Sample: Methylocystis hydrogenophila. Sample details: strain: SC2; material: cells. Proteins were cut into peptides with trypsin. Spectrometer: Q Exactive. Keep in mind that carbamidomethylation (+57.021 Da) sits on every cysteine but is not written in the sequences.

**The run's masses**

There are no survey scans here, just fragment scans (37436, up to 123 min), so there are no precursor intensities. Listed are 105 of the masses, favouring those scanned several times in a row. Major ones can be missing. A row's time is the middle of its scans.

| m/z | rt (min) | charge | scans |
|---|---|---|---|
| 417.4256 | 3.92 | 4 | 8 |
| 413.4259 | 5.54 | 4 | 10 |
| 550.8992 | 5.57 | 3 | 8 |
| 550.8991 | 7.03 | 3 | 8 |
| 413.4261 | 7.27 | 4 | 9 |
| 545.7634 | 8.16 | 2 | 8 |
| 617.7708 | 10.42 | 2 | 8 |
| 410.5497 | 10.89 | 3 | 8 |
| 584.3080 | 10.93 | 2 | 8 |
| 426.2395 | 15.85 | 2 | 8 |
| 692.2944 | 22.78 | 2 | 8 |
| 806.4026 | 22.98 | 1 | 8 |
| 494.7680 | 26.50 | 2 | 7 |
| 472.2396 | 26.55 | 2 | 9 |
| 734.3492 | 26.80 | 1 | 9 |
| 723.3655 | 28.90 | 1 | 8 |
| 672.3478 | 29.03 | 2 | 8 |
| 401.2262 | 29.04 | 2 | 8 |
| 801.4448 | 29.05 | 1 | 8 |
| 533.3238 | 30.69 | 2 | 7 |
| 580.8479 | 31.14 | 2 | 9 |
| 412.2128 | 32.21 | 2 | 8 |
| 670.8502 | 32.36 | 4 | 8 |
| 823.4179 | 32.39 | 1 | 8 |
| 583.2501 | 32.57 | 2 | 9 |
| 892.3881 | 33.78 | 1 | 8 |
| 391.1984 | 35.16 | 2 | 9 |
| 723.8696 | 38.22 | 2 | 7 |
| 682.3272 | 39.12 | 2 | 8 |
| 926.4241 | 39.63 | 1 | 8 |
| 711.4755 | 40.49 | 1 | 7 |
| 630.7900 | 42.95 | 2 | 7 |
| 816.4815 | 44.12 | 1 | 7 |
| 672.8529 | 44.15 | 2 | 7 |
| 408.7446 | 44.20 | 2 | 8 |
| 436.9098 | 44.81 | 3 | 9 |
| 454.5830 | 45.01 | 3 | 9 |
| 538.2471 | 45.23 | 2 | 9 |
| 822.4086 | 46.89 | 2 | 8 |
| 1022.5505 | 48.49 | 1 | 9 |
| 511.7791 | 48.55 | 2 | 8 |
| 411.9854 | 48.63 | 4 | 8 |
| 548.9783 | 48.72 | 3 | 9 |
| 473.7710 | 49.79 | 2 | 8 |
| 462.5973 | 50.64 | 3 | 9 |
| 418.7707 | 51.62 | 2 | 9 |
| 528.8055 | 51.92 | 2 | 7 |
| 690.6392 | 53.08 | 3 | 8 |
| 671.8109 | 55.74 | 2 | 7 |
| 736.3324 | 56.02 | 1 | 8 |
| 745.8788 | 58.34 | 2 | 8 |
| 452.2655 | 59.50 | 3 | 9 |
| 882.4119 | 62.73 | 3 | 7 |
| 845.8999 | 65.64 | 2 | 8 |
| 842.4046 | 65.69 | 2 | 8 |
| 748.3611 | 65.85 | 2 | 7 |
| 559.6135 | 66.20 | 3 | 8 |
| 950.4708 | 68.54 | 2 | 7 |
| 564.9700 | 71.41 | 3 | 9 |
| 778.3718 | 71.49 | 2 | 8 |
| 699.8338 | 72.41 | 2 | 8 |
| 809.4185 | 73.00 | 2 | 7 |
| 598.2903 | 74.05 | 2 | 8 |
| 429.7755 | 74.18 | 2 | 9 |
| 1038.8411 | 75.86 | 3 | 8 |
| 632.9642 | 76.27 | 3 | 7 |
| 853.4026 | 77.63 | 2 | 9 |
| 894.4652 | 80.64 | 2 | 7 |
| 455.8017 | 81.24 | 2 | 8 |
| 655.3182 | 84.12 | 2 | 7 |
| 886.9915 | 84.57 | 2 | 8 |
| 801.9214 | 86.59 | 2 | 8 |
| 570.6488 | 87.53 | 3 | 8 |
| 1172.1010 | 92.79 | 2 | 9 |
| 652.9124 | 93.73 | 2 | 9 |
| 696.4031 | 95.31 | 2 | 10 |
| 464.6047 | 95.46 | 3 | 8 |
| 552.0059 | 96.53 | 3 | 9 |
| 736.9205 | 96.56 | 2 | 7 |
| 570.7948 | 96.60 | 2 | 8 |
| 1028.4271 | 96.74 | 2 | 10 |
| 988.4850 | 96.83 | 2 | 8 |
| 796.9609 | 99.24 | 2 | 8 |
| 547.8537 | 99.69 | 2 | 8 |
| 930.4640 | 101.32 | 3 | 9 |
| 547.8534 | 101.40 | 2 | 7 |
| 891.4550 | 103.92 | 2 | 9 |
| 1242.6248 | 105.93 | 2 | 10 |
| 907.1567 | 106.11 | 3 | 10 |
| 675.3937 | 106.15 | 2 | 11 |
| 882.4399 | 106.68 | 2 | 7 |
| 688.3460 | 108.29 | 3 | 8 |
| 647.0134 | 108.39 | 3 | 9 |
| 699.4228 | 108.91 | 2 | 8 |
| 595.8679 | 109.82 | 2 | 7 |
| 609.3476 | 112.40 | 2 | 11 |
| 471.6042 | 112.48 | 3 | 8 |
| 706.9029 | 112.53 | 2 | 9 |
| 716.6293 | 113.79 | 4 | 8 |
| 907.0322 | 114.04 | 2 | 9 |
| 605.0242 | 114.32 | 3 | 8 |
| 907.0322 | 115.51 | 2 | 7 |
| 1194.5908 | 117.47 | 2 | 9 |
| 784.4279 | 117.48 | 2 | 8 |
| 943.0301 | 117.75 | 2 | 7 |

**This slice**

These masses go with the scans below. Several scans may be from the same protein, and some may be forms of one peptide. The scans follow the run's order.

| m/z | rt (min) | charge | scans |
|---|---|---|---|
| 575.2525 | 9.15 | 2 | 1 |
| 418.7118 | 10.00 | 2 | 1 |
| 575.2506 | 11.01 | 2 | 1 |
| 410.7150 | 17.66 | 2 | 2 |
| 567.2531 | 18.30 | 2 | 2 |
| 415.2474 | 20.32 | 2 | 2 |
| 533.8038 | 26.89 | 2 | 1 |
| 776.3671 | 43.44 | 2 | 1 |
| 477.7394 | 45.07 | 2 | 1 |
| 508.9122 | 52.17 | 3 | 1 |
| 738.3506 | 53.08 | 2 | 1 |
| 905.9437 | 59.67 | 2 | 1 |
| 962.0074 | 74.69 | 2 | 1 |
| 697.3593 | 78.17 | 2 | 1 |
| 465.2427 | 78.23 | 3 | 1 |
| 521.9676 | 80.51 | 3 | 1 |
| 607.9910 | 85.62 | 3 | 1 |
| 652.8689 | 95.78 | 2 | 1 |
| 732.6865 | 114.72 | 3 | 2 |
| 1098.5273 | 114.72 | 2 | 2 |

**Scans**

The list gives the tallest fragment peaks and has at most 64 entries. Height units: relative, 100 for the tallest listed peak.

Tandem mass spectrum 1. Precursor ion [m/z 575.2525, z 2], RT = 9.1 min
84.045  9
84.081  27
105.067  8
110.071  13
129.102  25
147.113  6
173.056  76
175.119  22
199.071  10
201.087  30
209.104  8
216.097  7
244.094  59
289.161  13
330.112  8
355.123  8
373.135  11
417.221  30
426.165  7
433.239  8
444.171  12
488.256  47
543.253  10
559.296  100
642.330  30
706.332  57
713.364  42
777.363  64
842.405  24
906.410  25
Interpreted peaks: y1 +R (175.119), y2 +N (289.161), y3 +Q (417.221), y4 +A (488.256), y5 +A (559.296), y6 +M(ox) (706.332), y7 +A (777.363), y8 +E (906.410), b2 +DG (173.056), b3 +A (244.094), b4 +E (373.135), b5 +A (444.171), y6-CH4SO (642.330), y7-CH4SO (713.364), b4-H2O (355.123), b5-H2O (426.165), a3 (216.097), parent-CH4SO 2+ (543.253), internal AE (201.087), immonium E-H2O (84.045)
Best hit: DGAEAM(ox)AAQNR
Confidence: secure

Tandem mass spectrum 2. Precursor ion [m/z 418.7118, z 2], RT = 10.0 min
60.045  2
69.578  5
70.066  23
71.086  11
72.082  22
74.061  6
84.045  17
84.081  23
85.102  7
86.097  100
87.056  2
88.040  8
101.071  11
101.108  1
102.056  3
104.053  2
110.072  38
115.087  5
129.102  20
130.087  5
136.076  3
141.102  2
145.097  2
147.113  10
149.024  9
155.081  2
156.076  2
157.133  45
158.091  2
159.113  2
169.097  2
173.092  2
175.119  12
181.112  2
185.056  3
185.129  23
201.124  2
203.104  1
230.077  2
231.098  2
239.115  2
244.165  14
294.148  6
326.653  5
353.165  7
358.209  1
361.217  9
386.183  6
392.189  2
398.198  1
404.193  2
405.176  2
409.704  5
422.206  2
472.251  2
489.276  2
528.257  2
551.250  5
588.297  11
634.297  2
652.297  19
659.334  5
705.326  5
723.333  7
Interpreted peaks: y1 +K (147.113), y2 +M(ox) (294.148), y3 +Q (422.206), y4 +E (551.250), y5 +T (652.297), y5 2+ (326.653), y6 +A (723.333), b2 +LA (185.129), y1-H2O (129.102), y1-NH3 (130.087), y3-CH4SO (358.209), y3-NH3 (405.176), y5-CH4SO (588.297), y6-CH4SO (659.334), y6-H2O (705.326), y6-H2O 2+ (353.165), a2 (157.133), parent-H2O 2+ (409.704), internal AT-CO (145.097), internal AT-H2O (155.081), internal AT (173.092), internal TE-CO (203.104), internal TE (231.098), immonium T (74.061), immonium E-H2O (84.045), immonium K-NH3 (84.081), immonium L/I (86.097), immonium Q (101.071), immonium K (101.108), immonium E (102.056), immonium M (104.053)
Best hit: LATEQM(ox)K
Confidence: secure

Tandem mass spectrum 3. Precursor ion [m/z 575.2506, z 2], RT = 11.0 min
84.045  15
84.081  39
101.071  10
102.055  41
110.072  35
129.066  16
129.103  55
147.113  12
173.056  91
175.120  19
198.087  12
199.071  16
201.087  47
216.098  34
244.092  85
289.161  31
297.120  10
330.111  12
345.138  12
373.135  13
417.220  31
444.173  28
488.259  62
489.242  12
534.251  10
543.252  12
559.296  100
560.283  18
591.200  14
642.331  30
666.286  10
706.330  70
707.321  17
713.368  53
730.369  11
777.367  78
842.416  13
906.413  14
The same precursor as scan 1, but 2 min later. The peaks in common include that scan's y1, y2, y3, y4, y5, y6, y7 and y8.
Interpreted peaks: y1 +R (175.120), y2 +N (289.161), y3 +Q (417.220), y4 +A (488.259), y5 +A (559.296), y6 +M(ox) (706.330), y7 +A (777.367), y8 +E (906.413), b2 +DG (173.056), b3 +A (244.092), b4 +E (373.135), b5 +A (444.173), b6 +M(ox) (591.200), y6-CH4SO (642.331), y7-CH4SO (713.368), y8-CH4SO (842.416), a3 (216.098), a4 (345.138), parent-CH4SO 2+ (543.252), internal GA (129.066), internal AE (201.087), immonium E-H2O (84.045), immonium Q (101.071), immonium E (102.055)
Best hit: DGAEAM(ox)AAQNR
Confidence: secure

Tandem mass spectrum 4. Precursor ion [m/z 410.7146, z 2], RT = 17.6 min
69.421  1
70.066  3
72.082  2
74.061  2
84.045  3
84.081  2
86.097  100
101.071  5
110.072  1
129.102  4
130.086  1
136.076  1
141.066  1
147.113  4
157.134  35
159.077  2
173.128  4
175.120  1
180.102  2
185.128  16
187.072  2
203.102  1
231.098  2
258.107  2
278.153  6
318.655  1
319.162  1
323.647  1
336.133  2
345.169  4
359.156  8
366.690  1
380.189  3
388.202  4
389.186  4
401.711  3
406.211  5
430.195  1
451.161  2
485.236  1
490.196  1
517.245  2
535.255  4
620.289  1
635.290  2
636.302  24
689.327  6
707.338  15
Relative to scan 2, the neutral mass is about 15.99 Da lighter. Shared peaks include that scan's b2 and y1. Moved by the same mass, divided by the ion's charge: that scan's y2 to 278.153, y3 to 406.211, y4 to 535.255, y5 to 636.302, y5 2+ to 318.655.
Interpreted peaks: y1 +K (147.113), y2 +M (278.153), y3 +Q (406.211), y4 +E (535.255), y5 +T (636.302), y5 2+ (318.655), y6 +A (707.338), b2 +LA (185.128), y1-H2O (129.102), y1-NH3 (130.086), y3-H2O (388.202), y3-NH3 (389.186), y4-H2O (517.245), y6-H2O (689.327), y6-H2O 2+ (345.169), a2 (157.134), parent-H2O 2+ (401.711), internal TE-CO (203.102), internal TE (231.098), internal EQ (258.107), internal TEQ (359.156), internal ATEQ (430.195), internal TEQM (490.196), immonium T (74.061), immonium E-H2O (84.045), immonium K-NH3 (84.081), immonium L/I (86.097), immonium Q (101.071)
Best hit: LATEQMK
Confidence: secure

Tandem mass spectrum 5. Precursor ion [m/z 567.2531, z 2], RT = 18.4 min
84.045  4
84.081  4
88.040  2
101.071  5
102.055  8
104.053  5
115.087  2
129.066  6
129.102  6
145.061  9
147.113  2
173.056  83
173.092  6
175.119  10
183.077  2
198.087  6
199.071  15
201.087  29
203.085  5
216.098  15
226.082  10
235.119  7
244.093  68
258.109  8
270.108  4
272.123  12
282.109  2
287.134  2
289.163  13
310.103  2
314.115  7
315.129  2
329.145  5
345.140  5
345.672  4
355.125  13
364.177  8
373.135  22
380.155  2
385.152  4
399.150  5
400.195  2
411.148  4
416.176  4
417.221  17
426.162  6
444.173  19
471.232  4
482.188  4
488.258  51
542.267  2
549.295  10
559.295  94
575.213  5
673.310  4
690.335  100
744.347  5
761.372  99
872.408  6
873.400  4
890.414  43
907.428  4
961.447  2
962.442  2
Relative to scan 3, the neutral mass is about 15.99 Da lighter. The peaks in common include that scan's b3, b4, b5, y1, y2, y3, y4 and y5. Shifted by that mass: that scan's b6 to 575.213, y6 to 690.335, y7 to 761.372, y8 to 890.414.
Interpreted peaks: y1 +R (175.119), y2 +N (289.163), y3 +Q (417.221), y4 +A (488.258), y5 +A (559.295), y6 +M (690.335), y6 2+ (345.672), y7 +A (761.372), y8 +E (890.414), y9 +A (961.447), b2 +DG (173.056), b3 +A (244.093), b4 +E (373.135), b5 +A (444.173), b6 +M (575.213), y3-NH3 (400.195), y4-NH3 (471.232), y5-NH3 (542.267), y6-NH3 (673.310), y7-NH3 (744.347), y8-H2O (872.408), b3-H2O (226.082), b4-H2O (355.125), b5-H2O (426.162), a1 (88.040), a2 (145.061), a3 (216.098), a4 (345.140), a5 (416.176), internal GA (129.066), internal AE-CO (173.092), internal AE-H2O (183.077), internal AE (201.087), internal AM (203.085), internal GAE (258.109), internal AEA (272.123), internal GAEA (329.145), immonium E-H2O (84.045), immonium Q (101.071), immonium E (102.055), immonium M (104.053), y9 isotope (962.442)
Best hit: DGAEAMAAQNR
Confidence: secure

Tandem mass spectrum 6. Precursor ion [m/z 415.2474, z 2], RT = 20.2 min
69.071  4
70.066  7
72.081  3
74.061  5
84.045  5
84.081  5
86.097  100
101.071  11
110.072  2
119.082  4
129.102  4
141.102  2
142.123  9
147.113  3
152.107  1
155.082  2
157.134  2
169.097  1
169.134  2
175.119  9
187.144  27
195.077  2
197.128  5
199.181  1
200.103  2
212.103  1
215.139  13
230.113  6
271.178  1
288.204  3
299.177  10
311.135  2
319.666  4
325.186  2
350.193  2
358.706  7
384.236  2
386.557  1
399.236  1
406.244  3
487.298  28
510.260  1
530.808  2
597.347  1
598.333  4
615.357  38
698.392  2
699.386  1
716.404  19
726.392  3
Interpreted peaks: y1 +R (175.119), y2 +I (288.204), y4 +AQ (487.298), y5 +Q (615.357), y6 +T (716.404), y6 2+ (358.706), b2 +IT (215.139), y2-NH3 (271.178), y3-NH3 (399.236), y5-NH3 (598.333), y6-H2O (698.392), y6-NH3 2+ (350.193), b2-H2O (197.128), b3-H2O (325.186), a2 (187.144), parent-H2O 2+ (406.244), internal QA (200.103), internal TQ-H2O (212.103), internal TQ (230.113), immonium T (74.061), immonium Q-NH3 (84.045), immonium L/I (86.097), immonium Q (101.071)
Best hit: ITQAQIR
Confidence: probable

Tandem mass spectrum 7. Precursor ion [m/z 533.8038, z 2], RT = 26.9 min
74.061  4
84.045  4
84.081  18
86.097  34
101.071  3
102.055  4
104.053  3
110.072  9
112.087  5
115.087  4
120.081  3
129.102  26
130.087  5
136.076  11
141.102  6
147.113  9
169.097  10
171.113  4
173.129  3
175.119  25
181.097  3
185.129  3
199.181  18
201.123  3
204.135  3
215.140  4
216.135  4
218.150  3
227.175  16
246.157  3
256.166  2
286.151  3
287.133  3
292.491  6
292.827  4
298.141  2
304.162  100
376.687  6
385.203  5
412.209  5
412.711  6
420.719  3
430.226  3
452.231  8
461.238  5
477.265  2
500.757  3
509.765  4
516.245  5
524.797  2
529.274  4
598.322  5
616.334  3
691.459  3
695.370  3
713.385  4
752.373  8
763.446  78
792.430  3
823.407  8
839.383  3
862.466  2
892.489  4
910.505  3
Interpreted peaks: y1 +R (175.119), y2 +E (304.162), y4 +PD (516.245), y6 2+ +PR (385.203), y7 2+ +A (420.719), y8 2+ +L (477.265), b2 +LL (227.175), b7 (763.446), b8 +E (892.489), y2-H2O (286.151), y2-NH3 (287.133), y6-NH3 (752.373), y6-NH3 2+ (376.687), y7-NH3 (823.407), y7-NH3 2+ (412.209), a2 (199.181), parent-H2O 2+ (524.797), internal AP-CO (141.102), internal AP (169.097), internal LA (185.129), immonium E-H2O (84.045), immonium L/I (86.097), immonium E (102.055), immonium R-NH3 (112.087)
Best hit: LLAPRPDER
Confidence: secure

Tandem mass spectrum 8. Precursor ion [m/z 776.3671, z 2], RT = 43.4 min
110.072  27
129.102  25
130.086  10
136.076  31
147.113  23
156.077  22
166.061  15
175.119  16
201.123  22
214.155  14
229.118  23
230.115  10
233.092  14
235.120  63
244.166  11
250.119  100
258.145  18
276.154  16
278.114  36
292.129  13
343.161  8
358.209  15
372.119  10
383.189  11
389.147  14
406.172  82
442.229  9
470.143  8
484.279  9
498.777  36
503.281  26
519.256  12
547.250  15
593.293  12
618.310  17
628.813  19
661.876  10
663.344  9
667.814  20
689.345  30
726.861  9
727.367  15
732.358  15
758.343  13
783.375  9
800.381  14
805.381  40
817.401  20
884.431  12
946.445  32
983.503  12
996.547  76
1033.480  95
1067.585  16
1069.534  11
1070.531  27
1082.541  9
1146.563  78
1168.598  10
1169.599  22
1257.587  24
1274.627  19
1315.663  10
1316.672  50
Interpreted peaks: y1 +K (147.113), y2 +E (276.154), y4 +NL (503.281), y5 +D (618.310), y6 +A (689.345), y7 +Q (817.401), y8 +E (946.445), y9 +S (1033.480), y10 +L (1146.563), y11 +Q (1274.627), b2 +NY (278.114), b3 +Q (406.172), b4 +L (519.256), y1-H2O (129.102), y1-NH3 (130.086), y2-H2O (258.145), y7-NH3 (800.381), y11-NH3 (1257.587), y11-H2O 2+ (628.813), b3-NH3 (389.147), a2 (250.119), internal LS (201.123), internal YQ (292.129), internal DNL (343.161), immonium Y (136.076)
Best hit: NYQLSEQADNLEK
Confidence: secure

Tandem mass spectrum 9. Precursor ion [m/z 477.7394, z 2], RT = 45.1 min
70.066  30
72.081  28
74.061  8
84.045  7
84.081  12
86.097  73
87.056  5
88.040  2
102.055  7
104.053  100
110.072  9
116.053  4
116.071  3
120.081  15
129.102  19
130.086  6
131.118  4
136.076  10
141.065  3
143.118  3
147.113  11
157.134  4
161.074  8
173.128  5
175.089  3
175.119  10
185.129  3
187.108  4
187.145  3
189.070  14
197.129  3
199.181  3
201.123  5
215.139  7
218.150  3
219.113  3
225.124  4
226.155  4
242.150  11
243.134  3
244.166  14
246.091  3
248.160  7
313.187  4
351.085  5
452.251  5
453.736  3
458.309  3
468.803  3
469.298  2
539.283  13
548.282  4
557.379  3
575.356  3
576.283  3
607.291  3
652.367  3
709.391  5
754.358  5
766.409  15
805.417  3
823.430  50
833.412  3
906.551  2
Interpreted peaks: y1 +K (147.113), y2 +T (248.160), y4 +GF (452.251), y5 +S (539.283), y6 +L (652.367), y7 +G (709.391), y8 +G (766.409), y9 +G (823.430), b2 +MG (189.070), b3 +G (246.091), y1-H2O (129.102), y1-NH3 (130.086), y9-H2O (805.417), a2 (161.074), internal LS-CO (173.128), internal LS (201.123), immonium T (74.061), immonium K-NH3 (84.081), immonium L/I (86.097), immonium M (104.053), immonium F (120.081)
Best hit: MGGGLSGFTK
Confidence: secure

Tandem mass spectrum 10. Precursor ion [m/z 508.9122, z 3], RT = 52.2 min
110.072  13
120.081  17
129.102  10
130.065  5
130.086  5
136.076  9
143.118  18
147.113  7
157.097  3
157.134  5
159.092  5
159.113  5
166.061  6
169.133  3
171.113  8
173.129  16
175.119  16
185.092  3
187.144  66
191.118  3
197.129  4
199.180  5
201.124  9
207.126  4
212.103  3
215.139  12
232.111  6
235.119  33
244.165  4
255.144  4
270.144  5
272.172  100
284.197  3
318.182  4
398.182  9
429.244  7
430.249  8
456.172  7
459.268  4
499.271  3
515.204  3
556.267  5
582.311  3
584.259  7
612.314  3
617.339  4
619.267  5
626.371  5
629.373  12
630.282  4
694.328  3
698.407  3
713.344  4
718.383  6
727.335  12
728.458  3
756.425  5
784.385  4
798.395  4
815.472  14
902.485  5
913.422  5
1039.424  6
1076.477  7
Interpreted peaks: y1 +R (175.119), y2 +P (272.172), y5 +NED (630.282), y6 +P (727.335), y7 +W (913.422), y8 +Y (1076.477), b2 +TL (215.139), b5 +PHY (612.314), b6 +W (798.395), y2-NH3 (255.144), b2-H2O (197.129), a2 (187.144), a3 (284.197), internal PH-CO (207.126), internal PN (212.103), internal PH (235.119), internal PHY (398.182), internal PNED (456.172), internal PHYW (584.259), immonium H (110.072), immonium Y (136.076), immonium W (159.092)
Best hit: TLPHYWPNEDPR
Confidence: secure

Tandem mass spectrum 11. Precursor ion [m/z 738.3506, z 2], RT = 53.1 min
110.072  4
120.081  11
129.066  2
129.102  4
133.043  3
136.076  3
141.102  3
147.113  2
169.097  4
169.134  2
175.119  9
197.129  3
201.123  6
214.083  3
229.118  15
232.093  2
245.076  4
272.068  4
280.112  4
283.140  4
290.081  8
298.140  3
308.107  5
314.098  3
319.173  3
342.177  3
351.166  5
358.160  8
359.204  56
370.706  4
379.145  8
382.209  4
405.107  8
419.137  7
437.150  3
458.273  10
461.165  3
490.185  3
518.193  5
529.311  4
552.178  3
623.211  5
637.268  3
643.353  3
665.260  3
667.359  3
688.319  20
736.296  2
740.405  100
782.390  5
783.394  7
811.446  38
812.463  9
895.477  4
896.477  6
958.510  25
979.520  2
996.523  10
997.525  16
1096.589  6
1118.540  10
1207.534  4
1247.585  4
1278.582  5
Interpreted peaks: y1 +R (175.119), y3 +PS (359.204), y4 +V (458.273), y5 +A (529.311), y6 +N (643.353), y7 +P (740.405), y7 2+ (370.706), y8 +A (811.446), y9 +F (958.510), y10 +C (1118.540), y11 +E (1247.585), b2 +LD (229.118), b3 +E (358.160), b4 +C (518.193), b5 +F (665.260), b6 +A (736.296), y3-NH3 (342.177), a2 (201.123), a5 (637.268), internal AP-CO (141.102), internal AP (169.097), internal VP-CO (169.134), internal VP (197.129), internal DE (245.076), internal EC-H2O (272.068), internal CF-CO (280.112), internal APN (283.140), internal EC (290.081), internal CF (308.107), internal CFA (379.145), internal PNAV (382.209), internal DEC (405.107), internal ECF-H2O (419.137), internal ECF (437.150), internal DECF (552.178), immonium F (120.081), immonium C(cam) (133.043)
Best hit: LDECFAPNAVPSR
Confidence: secure

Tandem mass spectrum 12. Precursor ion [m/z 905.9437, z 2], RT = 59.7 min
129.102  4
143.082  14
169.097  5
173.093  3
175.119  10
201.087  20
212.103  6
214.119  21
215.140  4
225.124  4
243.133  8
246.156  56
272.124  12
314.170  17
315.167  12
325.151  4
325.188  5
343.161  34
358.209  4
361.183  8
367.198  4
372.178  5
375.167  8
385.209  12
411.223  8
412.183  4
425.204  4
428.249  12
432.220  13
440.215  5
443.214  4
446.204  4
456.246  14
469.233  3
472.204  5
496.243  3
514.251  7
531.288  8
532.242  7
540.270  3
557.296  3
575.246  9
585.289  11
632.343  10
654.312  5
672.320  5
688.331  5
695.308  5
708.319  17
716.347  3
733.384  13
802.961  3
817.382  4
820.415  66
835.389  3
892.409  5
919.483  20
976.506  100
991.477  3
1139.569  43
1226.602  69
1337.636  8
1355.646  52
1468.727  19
Interpreted peaks: y1 +R (175.119), y2 +A (246.156), y3 +D (361.183), y4 +A (432.220), y5 +V (531.288), y7 +TT (733.384), y8 +S (820.415), y9 +V (919.483), y10 +G (976.506), y11 +Y (1139.569), y12 +S (1226.602), y13 +E (1355.646), y14 +L (1468.727), b2 +AA (143.082), b3 +A (214.119), b4 +E (343.161), b5 +L (456.246), b6 +E (585.289), b7 +S (672.320), b8 +Y (835.389), b9 +G (892.409), b10 +V (991.477), y13-H2O (1337.636), b4-H2O (325.151), b7-H2O (654.312), a4 (315.167), a5 (428.249), a6 (557.296), internal AE-CO (173.093), internal AE (201.087), internal EL-CO (215.140), internal EL-H2O (225.124), internal EL (243.133), internal AAE (272.124), internal AEL (314.170), internal ELE (372.178), internal AAEL (385.209), internal AELE (443.214)
Best hit: AAAELESYGVSTTVADAR
Confidence: secure

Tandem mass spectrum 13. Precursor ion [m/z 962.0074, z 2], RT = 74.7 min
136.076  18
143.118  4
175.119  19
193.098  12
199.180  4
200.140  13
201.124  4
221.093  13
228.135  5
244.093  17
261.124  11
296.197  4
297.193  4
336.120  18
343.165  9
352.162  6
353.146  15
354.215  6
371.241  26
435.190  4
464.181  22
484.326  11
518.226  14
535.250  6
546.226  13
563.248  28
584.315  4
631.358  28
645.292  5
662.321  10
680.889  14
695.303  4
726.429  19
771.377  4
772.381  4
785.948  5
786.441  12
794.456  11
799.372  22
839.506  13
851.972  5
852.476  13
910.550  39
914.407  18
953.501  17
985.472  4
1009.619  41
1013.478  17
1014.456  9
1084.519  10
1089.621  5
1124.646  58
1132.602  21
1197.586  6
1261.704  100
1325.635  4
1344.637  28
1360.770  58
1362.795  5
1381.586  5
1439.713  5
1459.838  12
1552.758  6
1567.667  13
Interpreted peaks: y1 +R (175.119), y3 +PV (371.241), y4 +L (484.326), y6 +QN (726.429), y7 +I (839.506), y8 +A (910.550), y9 +V (1009.619), y10 +D (1124.646), y11 +H (1261.704), y11 2+ (631.358), y12 +V (1360.770), y12 2+ (680.889), y13 +V (1459.838), y14 2+ +Q (794.456), y15 2+ +D (851.972), b2 +GY (221.093), b3 +D (336.120), b4 +Q (464.181), b5 +V (563.248), b6 +V (662.321), b7 +H (799.372), b8 +D (914.407), b9 +V (1013.478), b10 +A (1084.519), b11 +I (1197.586), b12 +Q (1325.635), b13 +N (1439.713), b14 +L (1552.758), y3-NH3 (354.215), y14-NH3 2+ (785.948), b5-NH3 (546.226), b6-NH3 (645.292), a2 (193.098), a5 (535.250), a7 (771.377), a9 (985.472), parent-NH3 2+ (953.501), internal QV-CO (200.140), internal QV (228.135), internal DQ (244.093), internal DQV (343.165), internal VHD (352.162), immonium Y (136.076)
Best hit: GYDQVVHDVAIQNLPVR
Confidence: secure

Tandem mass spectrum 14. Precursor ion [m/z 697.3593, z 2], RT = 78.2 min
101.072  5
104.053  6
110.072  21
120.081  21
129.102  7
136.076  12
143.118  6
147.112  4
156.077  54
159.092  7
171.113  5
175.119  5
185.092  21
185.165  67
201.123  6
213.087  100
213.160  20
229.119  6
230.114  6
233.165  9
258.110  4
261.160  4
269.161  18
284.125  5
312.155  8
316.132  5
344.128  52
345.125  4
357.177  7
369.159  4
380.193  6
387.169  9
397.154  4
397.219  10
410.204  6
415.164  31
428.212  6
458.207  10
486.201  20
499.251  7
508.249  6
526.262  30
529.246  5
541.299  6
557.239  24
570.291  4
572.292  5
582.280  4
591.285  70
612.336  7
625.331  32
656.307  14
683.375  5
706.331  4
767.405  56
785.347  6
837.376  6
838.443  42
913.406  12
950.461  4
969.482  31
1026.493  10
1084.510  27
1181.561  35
Interpreted peaks: y1 +H (156.077), y2 +I (269.161), y3 +Q (397.219), y4 +E (526.262), y5 +V (625.331), y7 +AA (767.405), y8 +A (838.443), y9 +M (969.482), y10 +D (1084.510), y11 +P (1181.561), y11 2+ (591.285), b2 +LV (213.160), y3-NH3 (380.193), y4-H2O (508.249), y11-H2O 2+ (582.280), a2 (185.165), internal AV-CO (143.118), internal AV (171.113), internal PD-CO (185.092), internal VE-CO (201.123), internal PD (213.087), internal VE (229.119), internal EQ-CO (230.114), internal EQ (258.110), internal VPD (312.155), internal PDM (344.128), internal VEQ (357.177), internal PDMA (415.164), internal AVEQ (428.212), internal PDMAA (486.201), internal PDMAAA (557.239), immonium Q (101.072), immonium M (104.053), immonium H (110.072)
Best hit: LVPDMAAAVEQIH
Confidence: secure

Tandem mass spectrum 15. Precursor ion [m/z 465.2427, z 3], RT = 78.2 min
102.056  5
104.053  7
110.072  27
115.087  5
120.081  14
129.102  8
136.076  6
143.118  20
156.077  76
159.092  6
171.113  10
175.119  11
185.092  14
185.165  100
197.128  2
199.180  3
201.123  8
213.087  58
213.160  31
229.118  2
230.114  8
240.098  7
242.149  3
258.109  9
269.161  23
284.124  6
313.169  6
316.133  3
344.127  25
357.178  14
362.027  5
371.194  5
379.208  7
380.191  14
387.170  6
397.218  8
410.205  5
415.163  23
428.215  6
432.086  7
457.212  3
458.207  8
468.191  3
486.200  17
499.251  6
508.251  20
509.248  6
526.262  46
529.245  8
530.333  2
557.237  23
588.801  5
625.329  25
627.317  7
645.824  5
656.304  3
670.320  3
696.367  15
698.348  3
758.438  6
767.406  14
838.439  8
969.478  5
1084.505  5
Same neutral mass as scan 14, at another charge and at about the same time. The peaks in common include scan 14's y2, y3, y4, y5, y7, y8, y9 and y10.
Interpreted peaks: y1 +H (156.077), y2 +I (269.161), y3 +Q (397.218), y4 +E (526.262), y5 +V (625.329), y5 2+ (313.169), y6 +A (696.367), y7 +A (767.406), y8 +A (838.439), y9 +M (969.478), y10 +D (1084.505), b2 +LV (213.160), b6 (627.317), b7 +A (698.348), y3-H2O (379.208), y3-NH3 (380.191), y4-H2O (508.251), a2 (185.165), internal AV-CO (143.118), internal AV (171.113), internal PD-CO (185.092), internal VP (197.128), internal VE-CO (201.123), internal PD (213.087), internal VE (229.118), internal EQ-CO (230.114), internal EQ-H2O (240.098), internal QI (242.149), internal EQ (258.109), internal PDM (344.127), internal VEQ (357.178), internal EQI (371.194), internal PDMA (415.163), internal AVEQ (428.215), internal PDMAA (486.200), internal PDMAAA (557.237), immonium E (102.056), immonium M (104.053), immonium H (110.072)
Best hit: LVPDMAAAVEQIH
Confidence: secure

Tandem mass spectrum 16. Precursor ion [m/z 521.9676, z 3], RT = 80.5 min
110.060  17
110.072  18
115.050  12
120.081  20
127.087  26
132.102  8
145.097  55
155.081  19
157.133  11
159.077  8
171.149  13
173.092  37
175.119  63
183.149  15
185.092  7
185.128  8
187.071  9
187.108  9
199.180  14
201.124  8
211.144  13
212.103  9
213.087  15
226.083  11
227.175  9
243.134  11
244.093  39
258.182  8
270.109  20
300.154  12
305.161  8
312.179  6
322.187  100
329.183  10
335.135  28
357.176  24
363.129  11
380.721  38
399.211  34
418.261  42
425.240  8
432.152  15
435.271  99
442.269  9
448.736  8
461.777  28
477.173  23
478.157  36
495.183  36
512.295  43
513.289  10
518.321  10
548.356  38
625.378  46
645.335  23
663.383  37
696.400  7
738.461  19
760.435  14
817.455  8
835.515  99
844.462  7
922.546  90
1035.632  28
Interpreted peaks: none made
Best hit: no confident match

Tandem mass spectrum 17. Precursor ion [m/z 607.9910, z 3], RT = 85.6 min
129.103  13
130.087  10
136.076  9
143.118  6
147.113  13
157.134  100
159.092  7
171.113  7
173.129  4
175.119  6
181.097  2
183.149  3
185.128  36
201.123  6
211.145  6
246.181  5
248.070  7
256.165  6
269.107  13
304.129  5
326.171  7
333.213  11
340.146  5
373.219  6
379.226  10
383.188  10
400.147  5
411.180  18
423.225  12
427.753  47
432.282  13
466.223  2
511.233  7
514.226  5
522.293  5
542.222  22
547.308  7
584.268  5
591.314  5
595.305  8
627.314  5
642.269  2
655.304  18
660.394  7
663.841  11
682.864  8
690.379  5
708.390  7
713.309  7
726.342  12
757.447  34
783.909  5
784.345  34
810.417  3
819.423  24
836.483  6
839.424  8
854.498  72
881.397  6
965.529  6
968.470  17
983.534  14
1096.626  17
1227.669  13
Interpreted peaks: y1 +K (147.113), y2 +V (246.181), y3 +S (333.213), y4 +V (432.282), y5 +D (547.308), y6 +L (660.394), y7 +P (757.447), y7 2+ (379.226), y8 +P (854.498), y8 2+ (427.753), y9 +E (983.534), y10 +L (1096.626), y11 +M (1227.669), y12 2+ +H (682.864), y14 2+ +AM (783.909), y15 2+ +A (819.423), b2 +AI (185.128), b3 +A (256.165), b6 +AMH (595.305), b7 +M (726.342), b8 +L (839.424), b9 +E (968.470), y1-H2O (129.103), y1-NH3 (130.087), y8-H2O (836.483), y9-H2O (965.529), y15-H2O 2+ (810.417), a2 (157.134), internal PL-CO (183.149), internal PL (211.145), internal MH (269.107), internal PLD (326.171), internal AMH (340.146), internal MHM (400.147), internal AAMH (411.180), internal PPLD (423.225), internal HMLE (511.233), internal PPLDV (522.293)
Best hit: AIAAMHMLEPPLDVSVK
Confidence: secure

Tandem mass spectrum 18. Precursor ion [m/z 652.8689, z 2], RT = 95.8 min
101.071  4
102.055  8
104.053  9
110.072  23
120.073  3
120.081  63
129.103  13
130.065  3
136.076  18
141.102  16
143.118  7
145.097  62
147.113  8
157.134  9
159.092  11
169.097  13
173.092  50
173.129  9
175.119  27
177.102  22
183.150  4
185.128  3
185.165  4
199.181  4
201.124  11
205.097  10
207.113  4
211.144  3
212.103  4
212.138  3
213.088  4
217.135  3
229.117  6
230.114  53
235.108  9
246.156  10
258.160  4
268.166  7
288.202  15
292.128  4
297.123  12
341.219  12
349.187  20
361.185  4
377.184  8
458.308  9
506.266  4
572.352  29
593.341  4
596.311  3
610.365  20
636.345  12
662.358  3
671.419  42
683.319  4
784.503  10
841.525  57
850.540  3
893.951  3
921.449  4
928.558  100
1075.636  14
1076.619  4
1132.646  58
Interpreted peaks: none made
Best hit: no confident match

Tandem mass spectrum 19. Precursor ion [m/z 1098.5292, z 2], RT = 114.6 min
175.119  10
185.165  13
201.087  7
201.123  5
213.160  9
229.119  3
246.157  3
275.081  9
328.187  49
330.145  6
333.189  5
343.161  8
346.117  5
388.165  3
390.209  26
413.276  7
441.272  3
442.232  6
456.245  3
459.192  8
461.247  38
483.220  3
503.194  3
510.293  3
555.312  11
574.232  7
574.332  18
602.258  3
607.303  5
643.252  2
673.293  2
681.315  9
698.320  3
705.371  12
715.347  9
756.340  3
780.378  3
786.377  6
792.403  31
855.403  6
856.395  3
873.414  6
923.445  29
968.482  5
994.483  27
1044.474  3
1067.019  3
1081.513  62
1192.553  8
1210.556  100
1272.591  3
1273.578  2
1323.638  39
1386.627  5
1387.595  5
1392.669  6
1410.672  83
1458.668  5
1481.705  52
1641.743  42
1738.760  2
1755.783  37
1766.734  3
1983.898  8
Interpreted peaks: y1 +R (175.119), y2 +A (246.157), y3 +S (333.189), y4 +G (390.209), y5 +A (461.247), y6 +I (574.332), y7 +M (705.371), y8 +S (792.403), y9 +M (923.445), y10 +A (994.483), y11 +S (1081.513), y12 +E (1210.556), y13 +I (1323.638), y14 +S (1410.672), y15 +A (1481.705), y16 +C (1641.743), y17 +N (1755.783), y19 +DL (1983.898), b2 +IV (213.160), b3 +D (328.187), b4 +L (441.272), b5 +N (555.312), b6 +C (715.347), b7 +A (786.377), b8 +S (873.414), y12-H2O (1192.553), y14-H2O (1392.669), y17-NH3 (1738.760), b6-NH3 (698.320), b8-H2O (855.403), b8-NH3 (856.395), b9-H2O (968.482), a2 (185.165), a4 (413.276), internal SI (201.123), internal DL (229.119), internal NC (275.081), internal DLN (343.161), internal NCA (346.117), internal LNC (388.165), internal VDLN (442.232), internal DLNC (503.194)
Best hit: IVDLNCASIESAMSMIAGSAR
Confidence: secure

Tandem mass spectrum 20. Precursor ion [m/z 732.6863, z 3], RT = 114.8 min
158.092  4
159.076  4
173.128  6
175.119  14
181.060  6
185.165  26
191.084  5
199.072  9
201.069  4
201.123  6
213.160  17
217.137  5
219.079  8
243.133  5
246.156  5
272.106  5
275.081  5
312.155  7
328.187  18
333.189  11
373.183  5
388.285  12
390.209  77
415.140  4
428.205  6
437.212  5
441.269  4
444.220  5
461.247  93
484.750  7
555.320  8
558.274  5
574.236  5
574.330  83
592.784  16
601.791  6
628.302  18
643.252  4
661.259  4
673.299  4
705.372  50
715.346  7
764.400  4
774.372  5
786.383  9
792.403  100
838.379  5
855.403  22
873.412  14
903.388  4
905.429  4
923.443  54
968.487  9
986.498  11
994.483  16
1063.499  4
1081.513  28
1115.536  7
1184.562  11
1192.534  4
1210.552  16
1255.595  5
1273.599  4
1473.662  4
Same neutral mass as scan 19, in a different charge state and at about the same time. The peaks in common include that scan's y5, y6, y7, y8, y9, y10, y11 and y12.
Interpreted peaks: y1 +R (175.119), y2 +A (246.156), y3 +S (333.189), y4 +G (390.209), y5 +A (461.247), y6 +I (574.330), y7 +M (705.372), y8 +S (792.403), y9 +M (923.443), y10 +A (994.483), y11 +S (1081.513), y12 +E (1210.552), b2 +IV (213.160), b3 +D (328.187), b4 +L (441.269), b6 +NC (715.346), b7 +A (786.383), b8 +S (873.412), b9 +I (986.498), b10 +E (1115.536), b12 +SA (1273.599), y1-NH3 (158.092), y4-NH3 (373.183), y5-NH3 (444.220), y9-H2O (905.429), y11-H2O (1063.499), y12-H2O (1192.534), b8-H2O (855.403), b9-H2O (968.487), b11-H2O (1184.562), b12-H2O (1255.595), b14-H2O (1473.662), a2 (185.165), internal AS (159.076), internal SI-CO (173.128), internal MS-CO (191.084), internal MS-H2O (201.069), internal SI (201.123), internal MS (219.079), internal IE (243.133), internal NC (275.081)
Best hit: IVDLNCASIESAMSMIAGSAR
Confidence: secure

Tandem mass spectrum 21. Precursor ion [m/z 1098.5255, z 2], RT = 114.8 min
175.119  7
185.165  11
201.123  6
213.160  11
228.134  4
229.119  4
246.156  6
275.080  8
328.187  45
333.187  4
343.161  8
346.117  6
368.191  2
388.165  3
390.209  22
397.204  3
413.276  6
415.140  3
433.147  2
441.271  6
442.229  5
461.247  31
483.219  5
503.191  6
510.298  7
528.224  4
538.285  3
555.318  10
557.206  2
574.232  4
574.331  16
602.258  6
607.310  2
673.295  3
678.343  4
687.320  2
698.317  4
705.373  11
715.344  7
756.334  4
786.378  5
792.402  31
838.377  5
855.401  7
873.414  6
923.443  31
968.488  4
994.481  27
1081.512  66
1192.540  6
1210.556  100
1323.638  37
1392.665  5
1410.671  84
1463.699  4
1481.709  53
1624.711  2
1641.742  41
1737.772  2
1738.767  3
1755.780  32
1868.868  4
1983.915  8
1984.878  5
Same neutral mass as scan 20, at another charge and at about the same time. Shared peaks include scan 20's y5, y6, y7, y8, y9, y10, y11 and y12.
Interpreted peaks: y1 +R (175.119), y2 +A (246.156), y3 +S (333.187), y4 +G (390.209), y5 +A (461.247), y6 +I (574.331), y7 +M (705.373), y8 +S (792.402), y9 +M (923.443), y10 +A (994.481), y11 +S (1081.512), y12 +E (1210.556), y13 +I (1323.638), y14 +S (1410.671), y15 +A (1481.709), y16 +C (1641.742), y17 +N (1755.780), y18 +L (1868.868), b2 +IV (213.160), b3 +D (328.187), b4 +L (441.271), b5 +N (555.318), b6 +C (715.344), b7 +A (786.378), b8 +S (873.414), y12-H2O (1192.540), y14-H2O (1392.665), y15-H2O (1463.699), y16-NH3 (1624.711), y17-H2O (1737.772), y17-NH3 (1738.767), b5-NH3 (538.285), b6-NH3 (698.317), b8-H2O (855.401), b9-H2O (968.488), a2 (185.165), a4 (413.276), internal SI (201.123), internal LN (228.134), internal DL (229.119), internal NC (275.080), internal DLN (343.161), internal NCA (346.117), internal LNC (388.165), internal NCAS (433.147), internal VDLN (442.229), internal DLNC (503.191)
Best hit: IVDLNCASIESAMSMIAGSAR
Confidence: secure

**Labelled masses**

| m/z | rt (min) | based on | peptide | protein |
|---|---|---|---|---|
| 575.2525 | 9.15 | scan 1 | DGAEAM(ox)AAQNR | Uncharacterized protein (A0A3G8M6Z3) |
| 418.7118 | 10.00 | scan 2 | LATEQM(ox)K | Uncharacterized protein (A0A3G8M6Z3) |
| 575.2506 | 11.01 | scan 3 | DGAEAM(ox)AAQNR | Uncharacterized protein (A0A3G8M6Z3) |
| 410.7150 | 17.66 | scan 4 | LATEQMK | Uncharacterized protein (A0A3G8M6Z3) |
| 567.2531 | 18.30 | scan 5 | DGAEAMAAQNR | Uncharacterized protein (A0A3G8M6Z3) |
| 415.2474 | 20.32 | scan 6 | ITQAQIR | rplK |
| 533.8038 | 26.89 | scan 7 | LLAPRPDER | Methyltransferase domain-containing protein (A0ABX6EL40) |
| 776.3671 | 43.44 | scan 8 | NYQLSEQADNLEK | Uncharacterized protein (A0A3G8M6Z3) |
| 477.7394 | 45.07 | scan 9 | MGGGLSGFTK | dxs |
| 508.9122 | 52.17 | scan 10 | TLPHYWPNEDPR | Methyltransferase domain-containing protein (A0ABX6EL40) |
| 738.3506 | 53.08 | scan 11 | LDECFAPNAVPSR | Methyltransferase domain-containing protein (A0ABX6EL40) |
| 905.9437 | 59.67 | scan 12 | AAAELESYGVSTTVADAR | a variant or close relative of dxs |
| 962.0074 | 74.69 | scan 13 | GYDQVVHDVAIQNLPVR | dxs |
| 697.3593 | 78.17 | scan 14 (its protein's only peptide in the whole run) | LVPDMAAAVEQIH | PepSY domain-containing protein (A0A3G8M5F9) (rests on one peptide) |
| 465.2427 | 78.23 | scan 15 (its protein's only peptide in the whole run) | LVPDMAAAVEQIH | PepSY domain-containing protein (A0A3G8M5F9) (rests on one peptide) |
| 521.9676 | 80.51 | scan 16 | unassigned | - |
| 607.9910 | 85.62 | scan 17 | AIAAMHMLEPPLDVSVK | Methyltransferase domain-containing protein (A0ABX6EL40) |
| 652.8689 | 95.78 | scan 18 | unassigned | - |
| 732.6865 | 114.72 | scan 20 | IVDLNCASIESAMSMIAGSAR | rplK |
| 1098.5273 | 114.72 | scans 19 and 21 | IVDLNCASIESAMSMIAGSAR | rplK |

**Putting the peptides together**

- Scans 1, 2, 3, 4, 5 and 8: 3 peptides of Uncharacterized protein (EHO51_14070, A0A3G8M6Z3, Methylocystis rosea). These scans cover residues 149-155 and 161-184 of its 198 residues.
- Scans 6, 19, 20 and 21: 2 peptides of Large ribosomal subunit protein uL11 (rplK, A0A3G8M921, Methylocystis rosea). These scans cover residues 107-113 and 120-140 of its 148 residues.
- Scans 7, 10, 11 and 17: 4 peptides of Methyltransferase domain-containing protein (F7D13_12660, A0ABX6EL40, Methylocystis rosea). These scans cover residues 37-49, 180-196, 248-256 and 421-432 of its 448 residues.
- Scans 9, 12 and 13: 3 peptides of 1-deoxy-D-xylulose-5-phosphate synthase (dxs, A0ABX6EKD8, Methylocystis rosea) or of its close relatives.